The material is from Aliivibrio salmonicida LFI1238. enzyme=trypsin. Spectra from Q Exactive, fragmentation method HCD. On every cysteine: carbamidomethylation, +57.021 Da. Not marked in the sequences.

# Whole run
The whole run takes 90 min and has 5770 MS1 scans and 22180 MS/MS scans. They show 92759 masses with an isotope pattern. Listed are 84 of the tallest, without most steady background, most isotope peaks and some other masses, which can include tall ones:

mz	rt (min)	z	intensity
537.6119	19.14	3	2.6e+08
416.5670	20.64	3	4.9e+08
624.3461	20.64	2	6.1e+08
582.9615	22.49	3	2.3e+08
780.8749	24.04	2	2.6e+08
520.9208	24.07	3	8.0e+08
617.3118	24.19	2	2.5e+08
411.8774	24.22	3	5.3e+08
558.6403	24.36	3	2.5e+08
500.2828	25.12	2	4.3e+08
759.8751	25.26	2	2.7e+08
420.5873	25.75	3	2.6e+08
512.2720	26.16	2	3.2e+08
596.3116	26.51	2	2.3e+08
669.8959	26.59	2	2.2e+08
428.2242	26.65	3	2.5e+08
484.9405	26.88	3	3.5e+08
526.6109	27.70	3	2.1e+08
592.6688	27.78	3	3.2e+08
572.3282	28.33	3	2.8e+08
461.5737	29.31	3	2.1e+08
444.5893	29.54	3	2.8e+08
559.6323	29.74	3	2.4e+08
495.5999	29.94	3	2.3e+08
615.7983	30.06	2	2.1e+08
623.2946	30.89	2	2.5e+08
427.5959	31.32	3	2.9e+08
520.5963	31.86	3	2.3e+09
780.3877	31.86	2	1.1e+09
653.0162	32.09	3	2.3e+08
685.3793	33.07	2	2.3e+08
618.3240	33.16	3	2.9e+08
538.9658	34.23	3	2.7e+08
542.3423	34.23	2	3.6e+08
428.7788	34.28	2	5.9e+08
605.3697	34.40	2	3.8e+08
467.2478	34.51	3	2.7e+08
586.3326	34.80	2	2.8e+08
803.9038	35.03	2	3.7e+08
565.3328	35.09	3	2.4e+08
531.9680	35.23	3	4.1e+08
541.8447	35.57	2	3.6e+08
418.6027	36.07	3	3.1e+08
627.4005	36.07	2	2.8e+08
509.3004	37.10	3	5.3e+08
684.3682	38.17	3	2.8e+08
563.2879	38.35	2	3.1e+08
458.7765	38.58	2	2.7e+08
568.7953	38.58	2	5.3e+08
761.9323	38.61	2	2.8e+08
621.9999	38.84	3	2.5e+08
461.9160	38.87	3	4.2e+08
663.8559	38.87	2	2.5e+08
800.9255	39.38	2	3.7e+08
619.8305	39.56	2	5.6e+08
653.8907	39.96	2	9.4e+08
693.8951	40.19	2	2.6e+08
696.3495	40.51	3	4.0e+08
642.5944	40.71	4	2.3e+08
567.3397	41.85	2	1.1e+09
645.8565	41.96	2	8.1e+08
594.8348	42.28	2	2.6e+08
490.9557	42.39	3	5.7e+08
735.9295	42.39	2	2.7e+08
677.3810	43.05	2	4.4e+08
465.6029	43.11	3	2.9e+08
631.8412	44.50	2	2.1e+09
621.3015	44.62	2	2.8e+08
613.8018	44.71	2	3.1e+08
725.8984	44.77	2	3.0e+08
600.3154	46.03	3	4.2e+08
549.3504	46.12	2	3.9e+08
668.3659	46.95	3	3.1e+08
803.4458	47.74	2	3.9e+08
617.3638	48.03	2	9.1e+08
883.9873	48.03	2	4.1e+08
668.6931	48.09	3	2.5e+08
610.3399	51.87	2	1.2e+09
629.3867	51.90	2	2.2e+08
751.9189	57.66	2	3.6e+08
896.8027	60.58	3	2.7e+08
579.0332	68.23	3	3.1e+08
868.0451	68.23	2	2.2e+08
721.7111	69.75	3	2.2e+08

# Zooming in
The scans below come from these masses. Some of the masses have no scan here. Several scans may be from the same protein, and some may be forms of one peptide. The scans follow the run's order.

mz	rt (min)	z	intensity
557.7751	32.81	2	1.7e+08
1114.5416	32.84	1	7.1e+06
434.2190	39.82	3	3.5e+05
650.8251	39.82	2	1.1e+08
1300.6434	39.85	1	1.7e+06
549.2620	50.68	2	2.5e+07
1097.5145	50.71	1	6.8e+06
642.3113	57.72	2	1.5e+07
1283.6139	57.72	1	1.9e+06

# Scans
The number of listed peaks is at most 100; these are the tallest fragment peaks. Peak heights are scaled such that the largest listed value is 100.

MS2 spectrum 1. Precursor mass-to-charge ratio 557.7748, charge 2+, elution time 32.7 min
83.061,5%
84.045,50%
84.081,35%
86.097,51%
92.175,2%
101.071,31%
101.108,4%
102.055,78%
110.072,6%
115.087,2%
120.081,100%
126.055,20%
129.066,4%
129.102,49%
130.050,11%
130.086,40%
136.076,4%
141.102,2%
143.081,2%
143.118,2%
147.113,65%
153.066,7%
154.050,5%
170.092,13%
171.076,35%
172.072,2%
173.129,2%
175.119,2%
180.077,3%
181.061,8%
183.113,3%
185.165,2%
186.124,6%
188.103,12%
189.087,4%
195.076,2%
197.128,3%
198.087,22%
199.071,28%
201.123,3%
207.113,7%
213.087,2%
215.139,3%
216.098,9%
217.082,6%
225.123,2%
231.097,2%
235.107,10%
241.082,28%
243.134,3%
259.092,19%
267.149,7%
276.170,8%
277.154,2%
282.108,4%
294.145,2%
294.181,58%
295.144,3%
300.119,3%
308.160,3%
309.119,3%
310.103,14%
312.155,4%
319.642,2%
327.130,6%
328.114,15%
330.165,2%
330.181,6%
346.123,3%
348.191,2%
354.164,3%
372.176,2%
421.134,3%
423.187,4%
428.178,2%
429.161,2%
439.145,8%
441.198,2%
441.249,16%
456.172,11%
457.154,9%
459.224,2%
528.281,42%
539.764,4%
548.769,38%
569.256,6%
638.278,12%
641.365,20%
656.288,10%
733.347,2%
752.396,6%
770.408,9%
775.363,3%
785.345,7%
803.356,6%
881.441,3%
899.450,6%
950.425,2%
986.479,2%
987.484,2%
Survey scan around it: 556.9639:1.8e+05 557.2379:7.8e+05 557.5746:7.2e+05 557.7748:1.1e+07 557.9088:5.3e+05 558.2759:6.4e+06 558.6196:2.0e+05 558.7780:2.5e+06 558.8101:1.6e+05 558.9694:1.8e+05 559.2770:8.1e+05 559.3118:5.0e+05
Fragment ions: 147.113 (y1+ +K), 294.181 (y2+ +F), 441.249 (y3+ +F), 528.281 (y4+ +S), 641.365 (y5+ +L), 770.408 (y6+ +E), 899.450 (y7+ +E), 986.479 (y8+ +S), 216.098 (b2+ +QS), 129.102 (y1-H2O+), 130.086 (y1-NH3+), 276.170 (y2-H2O+), 277.154 (y2-NH3+), 752.396 (y6-H2O+), 881.441 (y7-H2O+), 198.087 (b2-H2O+), 199.071 (b2-NH3+), 327.130 (b3-H2O+), 328.114 (b3-NH3+), 456.172 (b4-H2O+), 457.154 (b4-NH3+), 569.256 (b5-H2O+), 656.288 (b6-H2O+), 803.356 (b7-H2O+), 950.425 (b8-H2O+), 101.071 (a1+), 188.103 (a2+), 548.769 (prec-H2O++), 173.129 (int. LS-CO), 183.113 (int. LS-H2O), 189.087 (int. SE-CO), 201.123 (int. LS), 207.113 (int. SF-CO), 215.139 (int. EL-CO), 217.082 (int. SE), 225.123 (int. EL-H2O), 231.097 (int. EE-CO), 235.107 (int. SF), 241.082 (int. EE-H2O), 243.134 (int. EL), 259.092 (int. EE), 267.149 (int. FF-CO), 295.144 (int. FF), 312.155 (int. ELS-H2O), 330.165 (int. ELS), 330.181 (int. LSF-H2O), 346.123 (int. SEE), 348.191 (int. LSF), 354.164 (int. EEL-H2O), 372.176 (int. EEL), 84.045 (immonium E-H2O), 84.081 (immonium K-NH3), 86.097 (immonium L/I), 101.108 (immonium K), 102.055 (immonium E), 120.081 (immonium F), 987.484 (y8+ 13C)
Call: QSEELSFFK [99%]

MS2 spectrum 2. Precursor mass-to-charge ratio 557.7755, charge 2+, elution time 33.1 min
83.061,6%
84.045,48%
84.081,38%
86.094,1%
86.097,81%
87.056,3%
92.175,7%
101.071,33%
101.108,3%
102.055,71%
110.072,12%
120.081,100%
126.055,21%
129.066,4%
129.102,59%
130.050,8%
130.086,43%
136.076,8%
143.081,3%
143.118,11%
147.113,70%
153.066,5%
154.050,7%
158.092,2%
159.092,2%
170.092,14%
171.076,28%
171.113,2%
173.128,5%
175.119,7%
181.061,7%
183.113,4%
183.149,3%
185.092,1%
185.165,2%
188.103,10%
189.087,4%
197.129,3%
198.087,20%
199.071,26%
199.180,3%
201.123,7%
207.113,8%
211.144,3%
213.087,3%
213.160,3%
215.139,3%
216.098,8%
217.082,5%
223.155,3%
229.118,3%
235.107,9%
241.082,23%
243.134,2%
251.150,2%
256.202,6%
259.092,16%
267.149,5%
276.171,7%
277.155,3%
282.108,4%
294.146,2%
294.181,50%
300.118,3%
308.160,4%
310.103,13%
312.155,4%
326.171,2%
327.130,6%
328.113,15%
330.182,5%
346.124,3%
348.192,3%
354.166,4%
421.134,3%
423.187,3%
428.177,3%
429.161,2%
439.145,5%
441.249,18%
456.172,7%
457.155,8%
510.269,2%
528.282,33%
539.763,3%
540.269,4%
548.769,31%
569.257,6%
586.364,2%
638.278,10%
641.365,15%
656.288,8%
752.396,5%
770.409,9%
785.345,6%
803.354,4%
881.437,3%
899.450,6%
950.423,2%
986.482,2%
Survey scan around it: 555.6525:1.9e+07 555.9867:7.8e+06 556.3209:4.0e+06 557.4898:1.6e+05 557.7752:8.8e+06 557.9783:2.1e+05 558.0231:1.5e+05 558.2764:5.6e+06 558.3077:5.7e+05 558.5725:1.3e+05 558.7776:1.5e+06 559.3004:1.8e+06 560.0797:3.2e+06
The same precursor as scan 1 and at about the same time. The peaks in common include that scan's y1+, y2+, y3+, y4+, y5+, y6+, y7+ and y8+.
Fragment ions: 147.113 (y1+ +K), 294.181 (y2+ +F), 441.249 (y3+ +F), 528.282 (y4+ +S), 641.365 (y5+ +L), 770.409 (y6+ +E), 899.450 (y7+ +E), 986.482 (y8+ +S), 216.098 (b2+ +QS), 129.102 (y1-H2O+), 130.086 (y1-NH3+), 276.171 (y2-H2O+), 277.155 (y2-NH3+), 510.269 (y4-H2O+), 752.396 (y6-H2O+), 881.437 (y7-H2O+), 198.087 (b2-H2O+), 199.071 (b2-NH3+), 327.130 (b3-H2O+), 328.113 (b3-NH3+), 456.172 (b4-H2O+), 457.155 (b4-NH3+), 569.257 (b5-H2O+), 656.288 (b6-H2O+), 803.354 (b7-H2O+), 950.423 (b8-H2O+), 101.071 (a1+), 188.103 (a2+), 548.769 (prec-H2O++), 173.128 (int. LS-CO), 183.113 (int. LS-H2O), 189.087 (int. SE-CO), 201.123 (int. LS), 207.113 (int. SF-CO), 215.139 (int. EL-CO), 217.082 (int. SE), 235.107 (int. SF), 241.082 (int. EE-H2O), 243.134 (int. EL), 259.092 (int. EE), 330.182 (int. LSF-H2O), 346.124 (int. SEE), 348.192 (int. LSF), 84.045 (immonium E-H2O), 84.081 (immonium K-NH3), 86.097 (immonium L/I), 101.108 (immonium K), 102.055 (immonium E), 120.081 (immonium F)
Call: QSEELSFFK [99%]

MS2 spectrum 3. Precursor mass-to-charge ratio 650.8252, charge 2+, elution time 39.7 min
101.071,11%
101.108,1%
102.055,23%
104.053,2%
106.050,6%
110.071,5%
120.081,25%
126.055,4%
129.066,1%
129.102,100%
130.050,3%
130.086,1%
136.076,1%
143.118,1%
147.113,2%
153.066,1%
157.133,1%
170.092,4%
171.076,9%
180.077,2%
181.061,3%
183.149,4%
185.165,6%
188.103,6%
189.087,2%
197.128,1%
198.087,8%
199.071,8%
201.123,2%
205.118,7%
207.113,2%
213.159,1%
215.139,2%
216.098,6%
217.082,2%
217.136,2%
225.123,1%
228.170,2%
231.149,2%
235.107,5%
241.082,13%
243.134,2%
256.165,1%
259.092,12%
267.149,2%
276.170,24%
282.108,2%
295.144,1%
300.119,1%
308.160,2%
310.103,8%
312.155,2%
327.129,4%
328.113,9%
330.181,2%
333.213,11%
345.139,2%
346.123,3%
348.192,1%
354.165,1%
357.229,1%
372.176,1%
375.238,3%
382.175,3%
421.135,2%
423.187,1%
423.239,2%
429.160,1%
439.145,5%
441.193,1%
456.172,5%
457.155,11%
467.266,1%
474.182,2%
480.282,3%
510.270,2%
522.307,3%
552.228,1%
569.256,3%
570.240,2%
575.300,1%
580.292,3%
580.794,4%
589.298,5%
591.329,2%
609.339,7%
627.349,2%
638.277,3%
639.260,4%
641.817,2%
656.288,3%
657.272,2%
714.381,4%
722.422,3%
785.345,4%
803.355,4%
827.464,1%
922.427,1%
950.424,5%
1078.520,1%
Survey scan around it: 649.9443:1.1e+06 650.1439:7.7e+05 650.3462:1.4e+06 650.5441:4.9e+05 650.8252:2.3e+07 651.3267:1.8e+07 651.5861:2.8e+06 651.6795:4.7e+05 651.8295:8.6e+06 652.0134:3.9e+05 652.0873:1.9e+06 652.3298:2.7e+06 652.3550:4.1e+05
Relative to scan 2, the neutral mass is about 186.10 Da heavier. Recurring here: that scan's b2+. Shifted by that mass: that scan's y1+ to 333.213 (y3+ here), y2+ to 480.282 (y4+ here), y3+ to 627.349 (y5+ here), y4+ to 714.381 (y6+ here), y5+ to 827.464 (y7+ here).
Fragment ions: 106.050 (y1+ +S), 205.118 (y2+ +V), 333.213 (y3+ +K), 480.282 (y4+ +F), 627.349 (y5+ +F), 714.381 (y6+ +S), 827.464 (y7+ +L), 216.098 (b2+ +QS), 345.139 (b3+ +E), 474.182 (b4+ +E), 609.339 (y5-H2O+), 198.087 (b2-H2O+), 199.071 (b2-NH3+), 327.129 (b3-H2O+), 328.113 (b3-NH3+), 456.172 (b4-H2O+), 457.155 (b4-NH3+), 569.256 (b5-H2O+), 570.240 (b5-NH3+), 656.288 (b6-H2O+), 657.272 (b6-NH3+), 803.355 (b7-H2O+), 950.424 (b8-H2O+), 1078.520 (b9-H2O+), 589.298 (b10-H2O++), 101.071 (a1+), 188.103 (a2+), 641.817 (prec-H2O++), 330.181 (int. LSF-H2O), 346.123 (int. SEE), 348.192 (int. LSF), 354.165 (int. EEL-H2O), 372.176 (int. EEL), 375.238 (int. FKV), 382.175 (int. SFF), 423.239 (int. FFK), 510.270 (int. SFFK), 522.307 (int. FFKV), 101.108 (immonium K), 102.055 (immonium E), 120.081 (immonium F)
Call: QSEELSFFKVS [99%]

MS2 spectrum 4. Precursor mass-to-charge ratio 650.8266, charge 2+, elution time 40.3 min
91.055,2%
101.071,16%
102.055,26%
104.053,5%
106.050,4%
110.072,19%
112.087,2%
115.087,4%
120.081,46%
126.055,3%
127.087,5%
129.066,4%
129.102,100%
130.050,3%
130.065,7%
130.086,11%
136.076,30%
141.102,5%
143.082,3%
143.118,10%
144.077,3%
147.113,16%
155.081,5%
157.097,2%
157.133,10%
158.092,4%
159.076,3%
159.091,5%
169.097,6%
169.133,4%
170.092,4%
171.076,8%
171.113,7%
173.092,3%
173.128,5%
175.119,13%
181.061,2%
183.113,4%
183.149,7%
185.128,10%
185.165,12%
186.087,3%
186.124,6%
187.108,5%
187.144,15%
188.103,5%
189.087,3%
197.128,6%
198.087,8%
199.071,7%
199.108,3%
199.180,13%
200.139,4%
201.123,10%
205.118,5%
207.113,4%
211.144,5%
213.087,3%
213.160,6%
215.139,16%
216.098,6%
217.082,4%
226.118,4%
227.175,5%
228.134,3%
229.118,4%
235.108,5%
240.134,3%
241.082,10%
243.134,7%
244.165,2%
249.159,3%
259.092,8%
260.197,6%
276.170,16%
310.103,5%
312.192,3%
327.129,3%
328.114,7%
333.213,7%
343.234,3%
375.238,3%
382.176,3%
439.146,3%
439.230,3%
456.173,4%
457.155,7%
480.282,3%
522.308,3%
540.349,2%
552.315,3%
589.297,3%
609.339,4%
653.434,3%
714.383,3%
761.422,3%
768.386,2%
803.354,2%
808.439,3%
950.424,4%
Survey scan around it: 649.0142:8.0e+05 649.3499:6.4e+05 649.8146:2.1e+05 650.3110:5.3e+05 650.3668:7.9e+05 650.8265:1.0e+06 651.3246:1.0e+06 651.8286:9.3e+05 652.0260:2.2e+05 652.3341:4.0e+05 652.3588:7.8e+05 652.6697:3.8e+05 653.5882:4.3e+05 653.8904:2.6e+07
The same precursor as scan 3. Shared peaks include that scan's b2+, y1+, y2+, y3+, y4+ and y6+.
Fragment ions: 106.050 (y1+ +S), 205.118 (y2+ +V), 333.213 (y3+ +K), 480.282 (y4+ +F), 714.383 (y6+ +SF), 216.098 (b2+ +QS), 187.108 (y2-H2O+), 609.339 (y5-H2O+), 198.087 (b2-H2O+), 199.071 (b2-NH3+), 327.129 (b3-H2O+), 328.114 (b3-NH3+), 456.173 (b4-H2O+), 457.155 (b4-NH3+), 803.354 (b7-H2O+), 950.424 (b8-H2O+), 589.297 (b10-H2O++), 101.071 (a1+), 188.103 (a2+), 375.238 (int. FKV), 382.176 (int. SFF), 522.308 (int. FFKV), 102.055 (immonium E), 120.081 (immonium F)
Call: QSEELSFFKVS [99%]

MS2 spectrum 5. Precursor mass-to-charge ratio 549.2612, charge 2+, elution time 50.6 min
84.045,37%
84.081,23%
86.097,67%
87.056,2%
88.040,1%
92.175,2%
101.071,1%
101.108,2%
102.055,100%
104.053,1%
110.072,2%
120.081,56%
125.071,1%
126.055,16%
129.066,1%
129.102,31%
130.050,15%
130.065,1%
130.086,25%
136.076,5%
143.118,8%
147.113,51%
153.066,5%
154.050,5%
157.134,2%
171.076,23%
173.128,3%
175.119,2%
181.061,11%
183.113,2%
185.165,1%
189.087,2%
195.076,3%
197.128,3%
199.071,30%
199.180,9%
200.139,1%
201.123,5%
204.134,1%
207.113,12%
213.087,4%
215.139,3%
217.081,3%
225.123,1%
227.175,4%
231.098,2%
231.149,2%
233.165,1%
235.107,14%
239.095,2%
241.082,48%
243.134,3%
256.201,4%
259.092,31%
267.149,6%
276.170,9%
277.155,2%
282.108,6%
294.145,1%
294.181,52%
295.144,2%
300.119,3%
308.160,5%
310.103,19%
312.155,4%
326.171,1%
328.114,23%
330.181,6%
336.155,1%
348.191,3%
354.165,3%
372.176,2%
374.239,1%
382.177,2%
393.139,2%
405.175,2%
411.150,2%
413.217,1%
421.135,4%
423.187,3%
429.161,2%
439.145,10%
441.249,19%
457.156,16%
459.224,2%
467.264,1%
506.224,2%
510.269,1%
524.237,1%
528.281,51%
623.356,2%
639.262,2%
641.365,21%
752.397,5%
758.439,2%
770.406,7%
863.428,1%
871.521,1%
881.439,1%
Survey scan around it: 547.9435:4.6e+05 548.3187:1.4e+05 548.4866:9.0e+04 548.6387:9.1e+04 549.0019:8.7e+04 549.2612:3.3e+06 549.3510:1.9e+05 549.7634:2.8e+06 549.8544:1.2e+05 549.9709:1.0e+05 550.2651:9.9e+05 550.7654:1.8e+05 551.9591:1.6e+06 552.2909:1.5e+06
Compared with scan 1, the neutral mass is about 17.03 Da lighter. Recurring here: that scan's y1+, y2+, y3+, y4+, y5+ and y6+. Moved by the same mass: scan 1's b2+ to 199.071.
Fragment ions: 147.113 (y1+ +K), 294.181 (y2+ +F), 441.249 (y3+ +F), 528.281 (y4+ +S), 641.365 (y5+ +L), 770.406 (y6+ +E), 199.071 (b2+ +[Gln->pyro-Glu]-QS), 328.114 (b3+ +E), 457.156 (b4+ +E), 129.102 (y1-H2O+), 130.086 (y1-NH3+), 276.170 (y2-H2O+), 277.155 (y2-NH3+), 510.269 (y4-H2O+), 623.356 (y5-H2O+), 752.397 (y6-H2O+), 881.439 (y7-H2O+), 181.061 (b2-H2O+), 310.103 (b3-H2O+), 439.145 (b4-H2O+), 639.262 (b6-H2O+), 84.045 (a1+), 171.076 (a2+), 300.119 (a3+), 429.161 (a4+), 173.128 (int. LS-CO), 183.113 (int. LS-H2O), 189.087 (int. SE-CO), 201.123 (int. LS), 207.113 (int. SF-CO), 215.139 (int. EL-CO), 217.081 (int. SE), 225.123 (int. EL-H2O), 231.098 (int. EE-CO), 235.107 (int. SF), 241.082 (int. EE-H2O), 243.134 (int. EL), 259.092 (int. EE), 267.149 (int. FF-CO), 295.144 (int. FF), 330.181 (int. LSF-H2O), 348.191 (int. LSF), 354.165 (int. EEL-H2O), 372.176 (int. EEL), 382.177 (int. SFF), 84.081 (immonium K-NH3), 86.097 (immonium L/I), 101.071 (immonium Q), 101.108 (immonium K), 102.055 (immonium E), 120.081 (immonium F)
Call: [Gln->pyro-Glu]-QSEELSFFK [99%]

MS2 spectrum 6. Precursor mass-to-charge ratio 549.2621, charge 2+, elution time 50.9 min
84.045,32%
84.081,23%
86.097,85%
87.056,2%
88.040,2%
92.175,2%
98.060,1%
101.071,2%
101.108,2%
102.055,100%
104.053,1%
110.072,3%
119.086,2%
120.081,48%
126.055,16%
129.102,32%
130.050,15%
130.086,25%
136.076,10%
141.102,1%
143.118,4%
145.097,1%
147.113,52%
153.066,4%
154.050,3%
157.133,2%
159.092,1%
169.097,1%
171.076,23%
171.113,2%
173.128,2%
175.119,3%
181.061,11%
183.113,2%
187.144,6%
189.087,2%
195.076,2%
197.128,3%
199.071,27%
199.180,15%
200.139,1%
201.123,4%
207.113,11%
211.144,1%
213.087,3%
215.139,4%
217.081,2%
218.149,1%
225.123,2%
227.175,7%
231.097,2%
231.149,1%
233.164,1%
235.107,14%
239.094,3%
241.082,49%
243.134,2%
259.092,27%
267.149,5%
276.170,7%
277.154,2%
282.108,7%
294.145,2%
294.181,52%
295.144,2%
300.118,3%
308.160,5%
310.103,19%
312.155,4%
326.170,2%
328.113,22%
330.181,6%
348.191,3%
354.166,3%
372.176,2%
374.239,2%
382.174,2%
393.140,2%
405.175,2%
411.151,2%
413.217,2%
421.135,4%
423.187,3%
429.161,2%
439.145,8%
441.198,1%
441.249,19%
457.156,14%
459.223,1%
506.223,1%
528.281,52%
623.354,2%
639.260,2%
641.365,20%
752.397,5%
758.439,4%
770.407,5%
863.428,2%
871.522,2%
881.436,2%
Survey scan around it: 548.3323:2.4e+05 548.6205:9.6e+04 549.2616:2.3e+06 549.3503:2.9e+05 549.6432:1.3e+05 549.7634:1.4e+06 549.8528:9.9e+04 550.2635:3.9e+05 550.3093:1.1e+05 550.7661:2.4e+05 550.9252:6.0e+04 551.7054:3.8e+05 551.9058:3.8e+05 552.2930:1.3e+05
The same precursor as scan 5 and at about the same time. Shared peaks include that scan's b3+, b4+, y1+, y2+, y3+, y4+, y5+ and y6+.
Fragment ions: 147.113 (y1+ +K), 294.181 (y2+ +F), 441.249 (y3+ +F), 528.281 (y4+ +S), 641.365 (y5+ +L), 770.407 (y6+ +E), 199.071 (b2+ +[Gln->pyro-Glu]-QS), 328.113 (b3+ +E), 457.156 (b4+ +E), 129.102 (y1-H2O+), 130.086 (y1-NH3+), 276.170 (y2-H2O+), 277.154 (y2-NH3+), 623.354 (y5-H2O+), 752.397 (y6-H2O+), 881.436 (y7-H2O+), 181.061 (b2-H2O+), 310.103 (b3-H2O+), 439.145 (b4-H2O+), 639.260 (b6-H2O+), 84.045 (a1+), 171.076 (a2+), 300.118 (a3+), 429.161 (a4+), 173.128 (int. LS-CO), 183.113 (int. LS-H2O), 189.087 (int. SE-CO), 201.123 (int. LS), 207.113 (int. SF-CO), 215.139 (int. EL-CO), 217.081 (int. SE), 225.123 (int. EL-H2O), 231.097 (int. EE-CO), 235.107 (int. SF), 241.082 (int. EE-H2O), 243.134 (int. EL), 259.092 (int. EE), 267.149 (int. FF-CO), 295.144 (int. FF), 330.181 (int. LSF-H2O), 348.191 (int. LSF), 354.166 (int. EEL-H2O), 372.176 (int. EEL), 382.174 (int. SFF), 84.081 (immonium K-NH3), 86.097 (immonium L/I), 101.071 (immonium Q), 101.108 (immonium K), 102.055 (immonium E), 120.081 (immonium F)
Call: [Gln->pyro-Glu]-QSEELSFFK [99%]

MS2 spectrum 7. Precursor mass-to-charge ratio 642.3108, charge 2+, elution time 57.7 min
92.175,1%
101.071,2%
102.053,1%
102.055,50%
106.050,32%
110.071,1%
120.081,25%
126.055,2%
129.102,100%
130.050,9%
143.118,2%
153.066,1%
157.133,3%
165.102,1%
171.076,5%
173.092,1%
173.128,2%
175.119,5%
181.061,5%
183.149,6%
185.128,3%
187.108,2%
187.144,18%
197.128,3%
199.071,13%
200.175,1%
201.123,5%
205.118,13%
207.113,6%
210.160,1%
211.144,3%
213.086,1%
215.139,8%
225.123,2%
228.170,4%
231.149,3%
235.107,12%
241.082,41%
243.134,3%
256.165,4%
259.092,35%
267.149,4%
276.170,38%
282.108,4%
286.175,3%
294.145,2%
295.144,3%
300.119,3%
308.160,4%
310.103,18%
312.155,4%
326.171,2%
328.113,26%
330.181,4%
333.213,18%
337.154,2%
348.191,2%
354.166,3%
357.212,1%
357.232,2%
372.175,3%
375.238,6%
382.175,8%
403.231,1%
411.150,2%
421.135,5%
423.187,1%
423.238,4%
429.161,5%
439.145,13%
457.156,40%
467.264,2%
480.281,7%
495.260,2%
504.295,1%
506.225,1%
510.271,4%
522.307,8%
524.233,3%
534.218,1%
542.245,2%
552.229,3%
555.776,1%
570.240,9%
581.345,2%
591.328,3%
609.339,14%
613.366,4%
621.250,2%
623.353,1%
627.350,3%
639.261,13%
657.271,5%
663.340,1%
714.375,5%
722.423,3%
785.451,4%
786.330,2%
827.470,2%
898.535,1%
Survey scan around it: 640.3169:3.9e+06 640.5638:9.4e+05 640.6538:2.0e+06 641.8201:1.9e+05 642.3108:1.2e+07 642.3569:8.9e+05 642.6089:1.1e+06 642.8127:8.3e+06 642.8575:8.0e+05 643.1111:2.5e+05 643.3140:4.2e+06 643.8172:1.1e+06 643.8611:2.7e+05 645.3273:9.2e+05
Compared with scan 3, the neutral mass is about 17.03 Da lighter. The peaks in common include scan 3's y1+, y2+, y3+, y4+, y5+, y6+ and y7+. Shifted by that mass: scan 3's b2+ to 199.071, b3+ to 328.113, b4+ to 457.156.
Fragment ions: 106.050 (y1+ +S), 205.118 (y2+ +V), 333.213 (y3+ +K), 480.281 (y4+ +F), 627.350 (y5+ +F), 714.375 (y6+ +S), 827.470 (y7+ +L), 199.071 (b2+ +[Gln->pyro-Glu]-QS), 328.113 (b3+ +E), 457.156 (b4+ +E), 570.240 (b5+ +L), 657.271 (b6+ +S), 187.108 (y2-H2O+), 609.339 (y5-H2O+), 181.061 (b2-H2O+), 310.103 (b3-H2O+), 439.145 (b4-H2O+), 552.229 (b5-H2O+), 639.261 (b6-H2O+), 786.330 (b7-H2O+), 171.076 (a2+), 300.119 (a3+), 429.161 (a4+), 542.245 (a5+), 330.181 (int. LSF-H2O), 348.191 (int. LSF), 354.166 (int. EEL-H2O), 372.175 (int. EEL), 375.238 (int. FKV), 382.175 (int. SFF), 423.238 (int. FFK), 495.260 (int. LSFF), 510.271 (int. SFFK), 522.307 (int. FFKV), 101.071 (immonium Q), 102.055 (immonium E), 120.081 (immonium F)
Call: [Gln->pyro-Glu]-QSEELSFFKVS [99%]
Looks chimeric with: TIAAIEAGDKEAATAALAIATPLLDR (4+), giving 175.119 (y1+), 215.139 (b2+), 286.175 (b3+), 357.212 (b4+), 403.231 (y3+), 613.366 (y5+), 785.451 (y7+), 898.535 (y8+)

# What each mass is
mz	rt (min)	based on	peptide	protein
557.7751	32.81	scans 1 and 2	QSEELSFFK	Methyl-accepting chemotaxis protein (B6EQF2)
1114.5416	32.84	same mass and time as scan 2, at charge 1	QSEELSFFK	Methyl-accepting chemotaxis protein (B6EQF2)
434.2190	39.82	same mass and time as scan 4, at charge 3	QSEELSFFKVS	Methyl-accepting chemotaxis protein (B6EQF2)
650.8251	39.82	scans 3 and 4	QSEELSFFKVS	Methyl-accepting chemotaxis protein (B6EQF2)
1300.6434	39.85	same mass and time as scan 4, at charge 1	QSEELSFFKVS	Methyl-accepting chemotaxis protein (B6EQF2)
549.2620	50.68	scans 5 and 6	[Gln->pyro-Glu]-QSEELSFFK	Methyl-accepting chemotaxis protein (B6EQF2)
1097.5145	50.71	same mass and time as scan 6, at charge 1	[Gln->pyro-Glu]-QSEELSFFK	Methyl-accepting chemotaxis protein (B6EQF2)
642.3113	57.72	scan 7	[Gln->pyro-Glu]-QSEELSFFKVS	Methyl-accepting chemotaxis protein (B6EQF2)
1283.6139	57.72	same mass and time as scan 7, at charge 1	[Gln->pyro-Glu]-QSEELSFFKVS	Methyl-accepting chemotaxis protein (B6EQF2)

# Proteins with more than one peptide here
- Scans 1, 2, 3, 4, 5, 6 and 7: 2 peptides of Methyl-accepting chemotaxis protein (VSAL_II0170, B6EQF2). These scans cover residues 533-543 of its 543 residues.